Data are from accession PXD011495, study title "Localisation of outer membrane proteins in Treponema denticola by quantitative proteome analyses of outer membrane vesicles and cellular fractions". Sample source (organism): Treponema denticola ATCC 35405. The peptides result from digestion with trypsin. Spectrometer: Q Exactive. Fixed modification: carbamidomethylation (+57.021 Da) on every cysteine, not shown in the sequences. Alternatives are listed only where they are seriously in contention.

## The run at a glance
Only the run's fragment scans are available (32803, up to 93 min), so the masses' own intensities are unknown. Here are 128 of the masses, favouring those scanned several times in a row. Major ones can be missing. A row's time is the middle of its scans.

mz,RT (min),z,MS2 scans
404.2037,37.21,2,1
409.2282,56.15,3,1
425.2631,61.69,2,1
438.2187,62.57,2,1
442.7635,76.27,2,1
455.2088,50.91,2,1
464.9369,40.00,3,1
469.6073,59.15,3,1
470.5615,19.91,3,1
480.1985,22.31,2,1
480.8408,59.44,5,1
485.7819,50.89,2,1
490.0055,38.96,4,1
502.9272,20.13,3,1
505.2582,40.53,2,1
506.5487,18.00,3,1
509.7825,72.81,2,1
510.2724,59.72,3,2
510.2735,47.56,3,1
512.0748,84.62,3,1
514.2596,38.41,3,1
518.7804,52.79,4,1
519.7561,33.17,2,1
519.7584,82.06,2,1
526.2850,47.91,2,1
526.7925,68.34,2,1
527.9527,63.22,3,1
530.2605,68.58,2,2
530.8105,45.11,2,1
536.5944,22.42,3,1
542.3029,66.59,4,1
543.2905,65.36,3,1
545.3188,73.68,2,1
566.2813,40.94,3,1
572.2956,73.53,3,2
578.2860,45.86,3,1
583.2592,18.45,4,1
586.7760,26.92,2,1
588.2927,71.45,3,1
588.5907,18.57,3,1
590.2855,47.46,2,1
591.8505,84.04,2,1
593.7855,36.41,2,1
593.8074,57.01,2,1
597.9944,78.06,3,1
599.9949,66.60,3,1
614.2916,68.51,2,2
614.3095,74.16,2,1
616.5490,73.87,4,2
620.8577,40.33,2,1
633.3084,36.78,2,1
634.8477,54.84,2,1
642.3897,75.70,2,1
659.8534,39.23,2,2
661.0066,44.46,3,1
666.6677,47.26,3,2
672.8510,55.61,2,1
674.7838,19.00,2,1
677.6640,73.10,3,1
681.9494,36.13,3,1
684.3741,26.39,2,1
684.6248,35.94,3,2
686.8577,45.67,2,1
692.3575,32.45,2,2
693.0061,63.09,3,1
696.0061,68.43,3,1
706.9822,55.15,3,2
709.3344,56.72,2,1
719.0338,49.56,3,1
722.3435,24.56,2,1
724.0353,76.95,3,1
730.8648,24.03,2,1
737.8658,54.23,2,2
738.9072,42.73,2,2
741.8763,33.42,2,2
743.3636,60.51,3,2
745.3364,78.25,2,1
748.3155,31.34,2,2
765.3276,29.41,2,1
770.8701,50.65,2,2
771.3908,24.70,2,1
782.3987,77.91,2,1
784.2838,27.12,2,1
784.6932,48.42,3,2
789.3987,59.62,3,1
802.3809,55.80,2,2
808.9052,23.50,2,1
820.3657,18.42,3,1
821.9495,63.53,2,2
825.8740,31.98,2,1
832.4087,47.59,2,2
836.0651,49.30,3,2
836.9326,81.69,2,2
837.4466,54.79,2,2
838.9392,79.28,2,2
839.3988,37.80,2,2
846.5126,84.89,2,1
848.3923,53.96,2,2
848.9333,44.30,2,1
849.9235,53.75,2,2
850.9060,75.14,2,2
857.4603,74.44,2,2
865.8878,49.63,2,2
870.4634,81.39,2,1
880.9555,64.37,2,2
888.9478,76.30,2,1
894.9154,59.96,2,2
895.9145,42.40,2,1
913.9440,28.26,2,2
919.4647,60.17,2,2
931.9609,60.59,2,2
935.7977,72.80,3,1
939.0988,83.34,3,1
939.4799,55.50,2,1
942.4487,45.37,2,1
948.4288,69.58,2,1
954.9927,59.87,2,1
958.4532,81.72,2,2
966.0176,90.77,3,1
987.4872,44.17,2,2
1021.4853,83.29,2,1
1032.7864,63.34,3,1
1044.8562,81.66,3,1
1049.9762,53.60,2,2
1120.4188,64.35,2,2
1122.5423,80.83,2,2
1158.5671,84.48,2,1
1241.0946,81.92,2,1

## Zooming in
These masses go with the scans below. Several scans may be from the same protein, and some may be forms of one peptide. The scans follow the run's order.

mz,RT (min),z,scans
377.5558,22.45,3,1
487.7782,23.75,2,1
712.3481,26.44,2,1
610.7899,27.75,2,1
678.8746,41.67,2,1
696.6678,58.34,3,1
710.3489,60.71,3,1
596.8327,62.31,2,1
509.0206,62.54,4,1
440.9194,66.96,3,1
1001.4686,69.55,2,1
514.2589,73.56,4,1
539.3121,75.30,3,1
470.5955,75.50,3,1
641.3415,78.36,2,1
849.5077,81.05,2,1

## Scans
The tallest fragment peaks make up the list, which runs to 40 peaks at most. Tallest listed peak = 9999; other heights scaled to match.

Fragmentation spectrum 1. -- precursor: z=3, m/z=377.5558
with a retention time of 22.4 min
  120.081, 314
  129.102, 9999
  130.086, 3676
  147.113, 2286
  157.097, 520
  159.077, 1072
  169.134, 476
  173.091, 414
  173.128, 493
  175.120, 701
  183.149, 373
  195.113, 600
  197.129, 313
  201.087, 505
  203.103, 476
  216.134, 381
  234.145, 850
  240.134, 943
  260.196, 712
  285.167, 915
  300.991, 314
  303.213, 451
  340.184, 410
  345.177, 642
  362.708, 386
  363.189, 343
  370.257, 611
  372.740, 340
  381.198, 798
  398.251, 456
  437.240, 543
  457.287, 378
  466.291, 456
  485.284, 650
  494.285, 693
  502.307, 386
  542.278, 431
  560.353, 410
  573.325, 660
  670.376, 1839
Leading candidate: RQLSKEELK, probability 99%
Protein: HD domain protein (TDE_1256, Q73N99)
Ion assignments:
129.10 → y1-H2O
130.09 → y1-NH3
147.11 → y1
285.17 → b2
260.20 → y2
485.28 → b4
345.18 → internal SKE
370.26 → a3
398.25 → b3
362.71 → b6-H2O++
457.29 → a4

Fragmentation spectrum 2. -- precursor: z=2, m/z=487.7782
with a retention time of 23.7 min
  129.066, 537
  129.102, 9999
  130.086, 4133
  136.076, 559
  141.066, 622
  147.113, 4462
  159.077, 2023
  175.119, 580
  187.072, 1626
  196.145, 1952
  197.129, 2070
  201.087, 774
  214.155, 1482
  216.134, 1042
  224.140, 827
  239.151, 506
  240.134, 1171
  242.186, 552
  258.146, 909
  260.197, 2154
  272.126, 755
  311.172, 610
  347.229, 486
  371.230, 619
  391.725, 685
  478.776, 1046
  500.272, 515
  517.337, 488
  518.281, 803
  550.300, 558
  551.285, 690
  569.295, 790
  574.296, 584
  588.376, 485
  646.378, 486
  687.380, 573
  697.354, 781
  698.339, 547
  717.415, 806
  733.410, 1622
Leading candidate: QLSKEELK, probability 99%
Protein: HD domain protein (TDE_1256, Q73N99)
Ion assignments:
129.10 → y1-H2O
147.11 → y1
130.09 → y1-NH3
260.20 → y2
733.41 → y6
214.16 → a2
240.13 → internal KE-H2O
478.78 → p-H2O++
216.13 → internal SK
258.15 → internal KE
224.14 → b2-H2O
518.28 → y4
569.30 → b5-NH3
697.35 → b6-H2O
371.23 → y3-H2O
311.17 → b3-H2O
242.19 → y2-H2O
698.34 → b6-NH3
500.27 → y4-H2O
646.38 → y5

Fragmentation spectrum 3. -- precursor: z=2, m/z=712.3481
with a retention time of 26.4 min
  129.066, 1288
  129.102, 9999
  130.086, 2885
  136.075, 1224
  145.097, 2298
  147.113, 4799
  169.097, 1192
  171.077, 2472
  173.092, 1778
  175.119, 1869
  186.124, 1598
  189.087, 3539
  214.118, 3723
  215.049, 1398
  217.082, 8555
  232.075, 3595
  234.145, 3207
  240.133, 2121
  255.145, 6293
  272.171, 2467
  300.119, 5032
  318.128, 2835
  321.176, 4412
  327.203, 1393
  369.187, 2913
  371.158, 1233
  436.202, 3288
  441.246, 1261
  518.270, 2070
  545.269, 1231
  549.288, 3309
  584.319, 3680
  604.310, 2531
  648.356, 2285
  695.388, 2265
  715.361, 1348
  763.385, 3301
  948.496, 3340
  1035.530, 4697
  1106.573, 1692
Leading candidate: TDTASGKDVLDSSK, probability 99%
Protein: HD domain protein (TDE_1256, Q73N99)
Ion assignments:
129.10 → y1-H2O
217.08 → b2
300.12 → b3-H2O
147.11 → y1
1035.53 → y10
321.18 → y3
189.09 → a2
948.50 → y9
549.29 → y5
763.39 → y7
436.20 → y4
234.15 → y2
130.09 → y1-NH3
318.13 → b3
604.31 → y12++
145.10 → internal TA-CO
648.36 → y6
518.27 → y10++
173.09 → internal TA
1106.57 → y11
186.12 → internal GK
371.16 → b4-H2O
545.27 → y11-NH3++

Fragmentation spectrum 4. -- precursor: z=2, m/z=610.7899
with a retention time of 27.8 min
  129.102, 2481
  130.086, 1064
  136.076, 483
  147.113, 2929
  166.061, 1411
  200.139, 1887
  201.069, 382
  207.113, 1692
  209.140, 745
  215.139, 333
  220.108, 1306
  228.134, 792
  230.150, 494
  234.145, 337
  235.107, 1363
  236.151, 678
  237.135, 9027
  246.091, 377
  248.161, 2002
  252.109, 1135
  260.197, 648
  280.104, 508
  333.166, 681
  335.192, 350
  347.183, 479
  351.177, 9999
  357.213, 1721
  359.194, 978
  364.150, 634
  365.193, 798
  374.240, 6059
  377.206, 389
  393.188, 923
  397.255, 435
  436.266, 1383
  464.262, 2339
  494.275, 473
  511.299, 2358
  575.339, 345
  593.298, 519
Leading candidate: MNTYNAEHIK, probability 90%
Protein: HD domain protein (TDE_1256, Q73N99)
Ion assignments:
147.11 → y1
129.10 → y1-H2O
130.09 → y1-NH3
260.20 → y2
136.08 → Y immonium
347.18 → y6-H2O++
397.26 → y3
246.09 → b2

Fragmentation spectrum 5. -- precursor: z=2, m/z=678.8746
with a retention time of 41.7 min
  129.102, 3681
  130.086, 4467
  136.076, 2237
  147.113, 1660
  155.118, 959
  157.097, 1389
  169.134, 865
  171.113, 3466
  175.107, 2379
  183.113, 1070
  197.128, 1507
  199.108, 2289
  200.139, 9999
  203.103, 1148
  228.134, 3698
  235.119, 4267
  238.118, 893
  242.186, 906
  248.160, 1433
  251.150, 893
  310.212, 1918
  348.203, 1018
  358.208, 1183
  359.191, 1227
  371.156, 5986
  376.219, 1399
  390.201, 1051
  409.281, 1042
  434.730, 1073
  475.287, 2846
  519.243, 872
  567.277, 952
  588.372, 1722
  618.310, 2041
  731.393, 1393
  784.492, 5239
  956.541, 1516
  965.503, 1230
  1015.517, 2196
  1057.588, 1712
Leading candidate: TTPTGDPVIVQTK, probability 99%
Protein: HD domain protein (TDE_1256, Q73N99)
Ion assignments:
371.16 → internal PTGD
784.49 → y7
130.09 → y1-NH3
129.10 → y1-H2O
475.29 → y4
175.11 → a2
310.21 → internal PVI
588.37 → y5
1057.59 → y10
147.11 → y1
956.54 → y9
248.16 → y2
376.22 → y3
359.19 → y3-NH3
358.21 → y3-H2O
203.10 → b2
409.28 → internal PVIV
567.28 → internal PTGDPV

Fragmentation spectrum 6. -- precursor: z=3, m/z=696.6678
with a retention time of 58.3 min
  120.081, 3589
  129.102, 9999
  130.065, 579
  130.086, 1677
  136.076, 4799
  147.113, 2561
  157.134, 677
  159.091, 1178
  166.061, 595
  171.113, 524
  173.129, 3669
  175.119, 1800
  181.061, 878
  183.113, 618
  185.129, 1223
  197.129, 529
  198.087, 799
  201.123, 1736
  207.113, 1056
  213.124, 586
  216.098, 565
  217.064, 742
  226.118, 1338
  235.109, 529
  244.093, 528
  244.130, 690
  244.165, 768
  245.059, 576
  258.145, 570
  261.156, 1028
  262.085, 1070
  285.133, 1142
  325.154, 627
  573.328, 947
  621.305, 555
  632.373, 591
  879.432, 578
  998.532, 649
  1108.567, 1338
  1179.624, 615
Leading candidate: M[Oxidation]NTYNAEHIKDLSFFNK, probability 85%
Protein: HD domain protein (TDE_1256, Q73N99)
Ion assignments:
129.10 → y1-H2O
136.08 → Y immonium
120.08 → F immonium
147.11 → y1
130.09 → y1-NH3
262.09 → b2
261.16 → y2
198.09 → b2-CH4SO
244.13 → y2-NH3
998.53 → y8
245.06 → b2-NH3

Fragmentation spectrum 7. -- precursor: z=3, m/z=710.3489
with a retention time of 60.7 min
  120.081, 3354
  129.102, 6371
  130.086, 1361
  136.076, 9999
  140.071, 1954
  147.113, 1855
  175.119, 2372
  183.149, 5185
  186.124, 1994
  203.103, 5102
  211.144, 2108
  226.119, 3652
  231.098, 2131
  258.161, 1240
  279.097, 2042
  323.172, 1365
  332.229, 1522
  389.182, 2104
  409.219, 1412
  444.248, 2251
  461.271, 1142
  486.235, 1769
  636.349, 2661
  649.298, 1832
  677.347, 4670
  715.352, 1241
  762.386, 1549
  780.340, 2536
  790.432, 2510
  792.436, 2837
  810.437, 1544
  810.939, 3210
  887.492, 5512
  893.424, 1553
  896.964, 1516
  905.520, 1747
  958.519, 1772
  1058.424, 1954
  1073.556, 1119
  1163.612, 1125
Leading candidate: LPPQYYMYDAPLSEEGKK, probability 99%
Protein: HD domain protein (TDE_1256, Q73N99)
Ion assignments:
136.08 → Y immonium
129.10 → y1-H2O
887.49 → y8
183.15 → a2
677.35 → y6
226.12 → internal PQ
780.34 → internal PPQYYM
790.43 → y7
444.25 → y8++
211.14 → b2
389.18 → internal PQY
279.10 → internal YD
186.12 → internal GK
147.11 → y1
649.30 → internal PPQYY
958.52 → y9
486.24 → internal PPQY
893.42 → b7
762.39 → b6
332.23 → y3
323.17 → internal PPQ
130.09 → y1-NH3
461.27 → y4
1073.56 → y10

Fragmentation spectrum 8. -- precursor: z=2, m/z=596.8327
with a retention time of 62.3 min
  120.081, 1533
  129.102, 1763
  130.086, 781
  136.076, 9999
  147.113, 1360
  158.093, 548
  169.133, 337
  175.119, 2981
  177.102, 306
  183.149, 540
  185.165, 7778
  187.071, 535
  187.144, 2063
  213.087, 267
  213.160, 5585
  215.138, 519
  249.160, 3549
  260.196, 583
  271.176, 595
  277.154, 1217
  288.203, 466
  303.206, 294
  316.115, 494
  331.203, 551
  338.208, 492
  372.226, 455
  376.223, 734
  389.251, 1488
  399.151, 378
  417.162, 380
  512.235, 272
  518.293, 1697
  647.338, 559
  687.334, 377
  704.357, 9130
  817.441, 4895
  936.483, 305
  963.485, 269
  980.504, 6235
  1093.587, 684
Leading candidate: VLYLGEETLR, probability 99%
Protein: Peptide deformylase (def, Q73M64)
Ion assignments:
136.08 → Y immonium
704.36 → y6
185.17 → a2
980.50 → y8
213.16 → b2
817.44 → y7
249.16 → internal LY-CO
175.12 → y1
187.14 → internal TL-CO
518.29 → y4
389.25 → y3
277.15 → internal LY
376.22 → b3
1093.59 → y9
271.18 → y2-NH3
647.34 → y5
158.09 → y1-NH3
187.07 → internal GE
215.14 → internal TL
316.12 → internal GEE
288.20 → y2
372.23 → y3-NH3
417.16 → internal GEET
687.33 → y6-NH3
963.49 → y8-NH3

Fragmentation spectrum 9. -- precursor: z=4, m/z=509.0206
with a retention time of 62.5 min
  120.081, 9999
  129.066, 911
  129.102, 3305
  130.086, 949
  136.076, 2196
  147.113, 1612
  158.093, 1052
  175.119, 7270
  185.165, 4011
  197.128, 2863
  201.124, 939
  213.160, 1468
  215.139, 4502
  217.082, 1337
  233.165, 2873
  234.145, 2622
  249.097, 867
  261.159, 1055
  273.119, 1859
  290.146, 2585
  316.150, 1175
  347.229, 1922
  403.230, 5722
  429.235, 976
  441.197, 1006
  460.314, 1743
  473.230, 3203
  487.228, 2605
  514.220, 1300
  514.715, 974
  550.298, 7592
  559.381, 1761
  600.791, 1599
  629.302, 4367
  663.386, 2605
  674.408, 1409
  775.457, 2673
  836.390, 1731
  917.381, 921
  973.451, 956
Leading candidate: VIQHENDHLNGILFIDR, probability 99%
Protein: Peptide deformylase (def, Q73M64)
Ion assignments:
120.08 → F immonium
550.30 → y4
175.12 → y1
403.23 → y3
629.30 → b11++
185.17 → a2
233.17 → internal LF-CO
487.23 → b8++
663.39 → y5
290.15 → y2
273.12 → y2-NH3
836.39 → b7
600.79 → b10++
213.16 → b2
261.16 → internal LF
158.09 → y1-NH3
973.45 → b8

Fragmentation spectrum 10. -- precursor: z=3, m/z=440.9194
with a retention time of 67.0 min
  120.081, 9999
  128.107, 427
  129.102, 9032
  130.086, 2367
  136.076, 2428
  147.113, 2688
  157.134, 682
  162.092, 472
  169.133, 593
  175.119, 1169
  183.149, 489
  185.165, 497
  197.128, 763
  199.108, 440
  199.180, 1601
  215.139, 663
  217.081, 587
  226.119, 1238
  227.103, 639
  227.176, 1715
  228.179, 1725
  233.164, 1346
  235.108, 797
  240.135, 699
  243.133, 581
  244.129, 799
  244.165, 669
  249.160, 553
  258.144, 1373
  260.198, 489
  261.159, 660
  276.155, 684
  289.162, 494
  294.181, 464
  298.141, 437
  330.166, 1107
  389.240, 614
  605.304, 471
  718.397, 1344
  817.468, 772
Leading candidate: IFDKVSELIEK, probability 99%
Protein: Crossover junction endodeoxyribonuclease RuvC (ruvC, Q73LJ8)
Ion assignments:
120.08 → F immonium
129.10 → y1-H2O
147.11 → y1
130.09 → y1-NH3
227.18 → internal LI
199.18 → internal LI-CO
258.14 → y2-H2O
233.16 → a2
718.40 → y6
330.17 → internal SEL
244.13 → b4-NH3++
817.47 → y7
276.16 → y2
215.14 → internal EL-CO
261.16 → b2
389.24 → y3
217.08 → internal SE
243.13 → internal EL

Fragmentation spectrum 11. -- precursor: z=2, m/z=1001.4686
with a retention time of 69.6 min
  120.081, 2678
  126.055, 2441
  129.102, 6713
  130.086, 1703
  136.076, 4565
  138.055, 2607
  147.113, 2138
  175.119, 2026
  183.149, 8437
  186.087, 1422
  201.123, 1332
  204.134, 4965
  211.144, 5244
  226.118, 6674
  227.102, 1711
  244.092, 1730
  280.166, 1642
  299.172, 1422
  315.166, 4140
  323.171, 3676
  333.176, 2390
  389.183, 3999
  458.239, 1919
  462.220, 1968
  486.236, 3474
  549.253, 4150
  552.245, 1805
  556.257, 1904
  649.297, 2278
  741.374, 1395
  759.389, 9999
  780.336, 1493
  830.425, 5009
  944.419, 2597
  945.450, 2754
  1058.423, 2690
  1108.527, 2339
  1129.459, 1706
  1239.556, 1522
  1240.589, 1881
Leading candidate: LPPQYYMYDAPLSEEGK selected as M+1, probability 99%
Protein: HD domain protein (TDE_1256, Q73N99)
Ion assignments:
759.39 → y7
183.15 → a2
129.10 → y1-H2O
226.12 → internal PQ
211.14 → b2
830.43 → y8
204.13 → y2
136.08 → Y immonium
549.25 → y5
315.17 → y3-H2O
389.18 → internal PQY
323.17 → internal PPQ
486.24 → internal PPQY
945.45 → y9
944.42 → y16++
333.18 → y3
1108.53 → y10
649.30 → internal PPQYY
147.11 → y1
462.22 → y4
556.26 → internal PLSEE
552.25 → internal PQYY
130.09 → y1-NH3
1239.56 → y11
780.34 → internal PPQYYM
741.37 → y7-H2O
201.12 → internal LS

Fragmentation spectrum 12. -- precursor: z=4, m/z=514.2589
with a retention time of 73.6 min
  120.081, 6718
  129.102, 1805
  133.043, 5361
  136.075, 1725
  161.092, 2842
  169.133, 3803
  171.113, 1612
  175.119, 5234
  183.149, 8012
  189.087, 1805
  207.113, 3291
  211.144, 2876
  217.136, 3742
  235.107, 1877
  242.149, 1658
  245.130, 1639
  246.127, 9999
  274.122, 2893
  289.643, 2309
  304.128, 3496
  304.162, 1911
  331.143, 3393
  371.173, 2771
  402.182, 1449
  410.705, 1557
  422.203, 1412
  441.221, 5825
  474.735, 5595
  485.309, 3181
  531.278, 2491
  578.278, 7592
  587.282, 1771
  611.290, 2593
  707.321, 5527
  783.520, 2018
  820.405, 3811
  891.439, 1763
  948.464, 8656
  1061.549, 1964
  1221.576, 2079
Leading candidate: TSSFSLPICLGALEHHER, probability 99%
Protein: HD domain protein (TDE_1256, Q73N99)
Ion assignments:
246.13 → internal IC-CO
948.46 → y8
183.15 → internal LP-CO
578.28 → y4
120.08 → F immonium
441.22 → y3
474.74 → y8++
707.32 → y5
133.04 → C(cam) immonium
175.12 → y1
820.41 → y6
331.14 → internal CLG
207.11 → internal SF-CO
274.12 → internal IC
211.14 → internal LP
161.09 → a2
371.17 → internal PIC
611.29 → y10++
531.28 → y9++
289.64 → y4++
1221.58 → y10
1061.55 → y9
304.16 → y2
235.11 → internal SF
189.09 → b2
891.44 → y7
242.15 → internal LGA
171.11 → internal LG
410.71 → y6++
402.18 → internal CLGA

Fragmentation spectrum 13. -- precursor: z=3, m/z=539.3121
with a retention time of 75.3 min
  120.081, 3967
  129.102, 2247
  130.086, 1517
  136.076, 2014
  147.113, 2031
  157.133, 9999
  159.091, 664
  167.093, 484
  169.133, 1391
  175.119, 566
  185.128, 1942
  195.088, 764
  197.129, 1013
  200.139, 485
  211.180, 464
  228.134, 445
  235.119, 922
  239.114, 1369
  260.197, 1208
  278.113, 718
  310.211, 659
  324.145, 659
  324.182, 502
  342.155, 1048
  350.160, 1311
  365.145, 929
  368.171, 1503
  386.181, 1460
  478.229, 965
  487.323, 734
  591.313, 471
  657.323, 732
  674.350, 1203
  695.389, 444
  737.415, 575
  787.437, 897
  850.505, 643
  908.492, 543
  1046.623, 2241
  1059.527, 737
Leading candidate: ALFTHPVLSYNILK, probability 99%
Protein: HD domain protein (TDE_1256, Q73N99)
Ion assignments:
157.13 → a2
120.08 → F immonium
129.10 → y1-H2O
1046.62 → y9
147.11 → y1
136.08 → Y immonium
185.13 → b2
130.09 → y1-NH3
368.17 → internal FTH-H2O
386.18 → internal FTH
169.13 → internal PV-CO
239.11 → internal TH
260.20 → y2
674.35 → internal PVLSYN
197.13 → internal PV
478.23 → internal LSYN
365.15 → internal SYN
235.12 → internal HP
487.32 → y4
278.11 → internal YN
310.21 → internal PVL
850.51 → y7
737.42 → y6
200.14 → internal NI-CO
228.13 → internal NI

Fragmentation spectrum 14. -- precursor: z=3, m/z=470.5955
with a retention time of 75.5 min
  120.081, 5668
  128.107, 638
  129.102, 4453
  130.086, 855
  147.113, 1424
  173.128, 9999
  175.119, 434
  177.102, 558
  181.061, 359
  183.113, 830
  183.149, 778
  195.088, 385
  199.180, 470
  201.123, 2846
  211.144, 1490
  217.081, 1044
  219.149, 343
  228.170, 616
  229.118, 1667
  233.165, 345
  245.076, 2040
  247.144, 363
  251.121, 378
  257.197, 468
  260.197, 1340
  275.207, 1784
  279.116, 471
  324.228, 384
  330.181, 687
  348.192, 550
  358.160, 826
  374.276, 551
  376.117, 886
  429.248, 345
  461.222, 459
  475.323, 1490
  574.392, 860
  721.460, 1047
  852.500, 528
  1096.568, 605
Leading candidate: SLIDEMFVTVKK, probability 99%
Protein: Peptide deformylase (def, Q73M64)
Ion assignments:
173.13 → a2
120.08 → F immonium
129.10 → y1-H2O
201.12 → b2
245.08 → internal DE
275.21 → y2
229.12 → internal ID
475.32 → y4
147.11 → y1
721.46 → y6
217.08 → internal DE-CO
376.12 → internal DEM
574.39 → y5
130.09 → y1-NH3
183.11 → b2-H2O
358.16 → internal IDE
330.18 → internal FVT-H2O
228.17 → internal VK
1096.57 → y9
374.28 → y3
348.19 → internal FVT
852.50 → y7
279.12 → internal MF
257.20 → y2-H2O
251.12 → internal MF-CO
247.14 → internal FV
219.15 → internal FV-CO

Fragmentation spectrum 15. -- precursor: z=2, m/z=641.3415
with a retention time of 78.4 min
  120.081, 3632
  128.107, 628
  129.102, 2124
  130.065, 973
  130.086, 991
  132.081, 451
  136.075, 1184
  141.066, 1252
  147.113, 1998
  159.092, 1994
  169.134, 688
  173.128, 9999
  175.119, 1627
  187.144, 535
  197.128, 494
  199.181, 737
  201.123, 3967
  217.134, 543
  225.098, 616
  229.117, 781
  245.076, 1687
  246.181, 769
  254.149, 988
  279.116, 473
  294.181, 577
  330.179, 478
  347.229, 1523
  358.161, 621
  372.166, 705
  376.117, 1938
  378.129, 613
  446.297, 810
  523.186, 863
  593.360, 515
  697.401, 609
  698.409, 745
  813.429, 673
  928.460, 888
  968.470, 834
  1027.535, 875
Against scan 14, the neutral mass is about 128.10 Da lighter. The peaks in common include that scan's b2 and y1. Shifted by that mass: that scan's y3 to 246.18 (y2 here), y4 to 347.23 (y3 here), y5 to 446.30 (y4 here), y6 to 593.36 (y5 here), y9 to 968.47 (y8 here).
Leading candidate: SLIDEMFVTVK, probability 99%
Protein: Peptide deformylase (def, Q73M64)
Ion assignments:
173.13 → a2
201.12 → b2
120.08 → F immonium
129.10 → y1-H2O
147.11 → y1
376.12 → internal DEM
245.08 → internal DE
347.23 → y3
130.09 → y1-NH3
523.19 → internal DEMF
968.47 → y8
446.30 → y4
229.12 → internal ID
246.18 → y2
358.16 → internal IDE
593.36 → y5
279.12 → internal MF

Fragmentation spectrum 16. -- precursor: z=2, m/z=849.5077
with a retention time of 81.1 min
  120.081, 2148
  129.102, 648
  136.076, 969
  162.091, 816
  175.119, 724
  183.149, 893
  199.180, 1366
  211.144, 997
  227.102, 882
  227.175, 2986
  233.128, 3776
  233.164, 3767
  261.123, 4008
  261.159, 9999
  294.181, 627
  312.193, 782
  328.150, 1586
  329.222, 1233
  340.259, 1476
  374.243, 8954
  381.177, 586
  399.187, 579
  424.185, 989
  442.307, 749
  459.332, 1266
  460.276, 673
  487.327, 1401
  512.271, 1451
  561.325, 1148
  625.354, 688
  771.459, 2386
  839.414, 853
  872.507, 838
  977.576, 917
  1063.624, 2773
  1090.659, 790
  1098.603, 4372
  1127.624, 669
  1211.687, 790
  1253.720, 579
Leading candidate: FLLLIPETPLTAELK, probability 99%
Protein: HD domain protein (TDE_1256, Q73N99)
Ion assignments:
261.16 → b2
374.24 → b3
1098.60 → y10
233.16 → a2
227.18 → internal LL
771.46 → y7
120.08 → F immonium
328.15 → internal PET
340.26 → internal LLL
512.27 → internal PLTAE
487.33 → b4
199.18 → internal LL-CO
459.33 → a4
561.33 → y5
211.14 → internal IP
183.15 → internal IP-CO
227.10 → internal PE
872.51 → y8
1211.69 → y11
312.19 → internal TPL
625.35 → internal PLTAEL
460.28 → y4
129.10 → y1-H2O
294.18 → internal TPL-H2O

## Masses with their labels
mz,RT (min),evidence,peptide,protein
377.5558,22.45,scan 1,RQLSKEELK,HD domain protein (Q73N99)
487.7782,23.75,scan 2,QLSKEELK,HD domain protein (Q73N99)
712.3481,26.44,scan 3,TDTASGKDVLDSSK,HD domain protein (Q73N99)
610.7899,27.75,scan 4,MNTYNAEHIK,HD domain protein (Q73N99)
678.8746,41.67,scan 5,TTPTGDPVIVQTK,HD domain protein (Q73N99)
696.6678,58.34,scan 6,M[Oxidation]NTYNAEHIKDLSFFNK,HD domain protein (Q73N99)
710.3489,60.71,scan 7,LPPQYYMYDAPLSEEGKK,HD domain protein (Q73N99)
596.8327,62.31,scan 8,VLYLGEETLR,def
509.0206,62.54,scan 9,VIQHENDHLNGILFIDR,def
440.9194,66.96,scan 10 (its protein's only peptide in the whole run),IFDKVSELIEK,ruvC (rests on one peptide)
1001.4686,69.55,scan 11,LPPQYYMYDAPLSEEGK selected as M+1,HD domain protein (Q73N99)
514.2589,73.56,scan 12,TSSFSLPICLGALEHHER,HD domain protein (Q73N99)
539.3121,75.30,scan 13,ALFTHPVLSYNILK,HD domain protein (Q73N99)
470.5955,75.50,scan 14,SLIDEMFVTVKK,def
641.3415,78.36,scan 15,SLIDEMFVTVK,def
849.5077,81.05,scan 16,FLLLIPETPLTAELK,HD domain protein (Q73N99)

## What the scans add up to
- Scans 1, 2, 3, 4, 5, 6, 7, 11, 12, 13 and 16: 11 peptides of HD domain protein (TDE_1256, Q73N99). These scans cover residues 1-17, 25-39, 64-77, 200-249, 357-369 and 377-385 of its 392 residues.
- Scans 8, 9, 14 and 15: 4 peptides of Peptide deformylase (def, Q73M64). These scans cover residues 3-12, 27-38 and 125-141 of its 169 residues.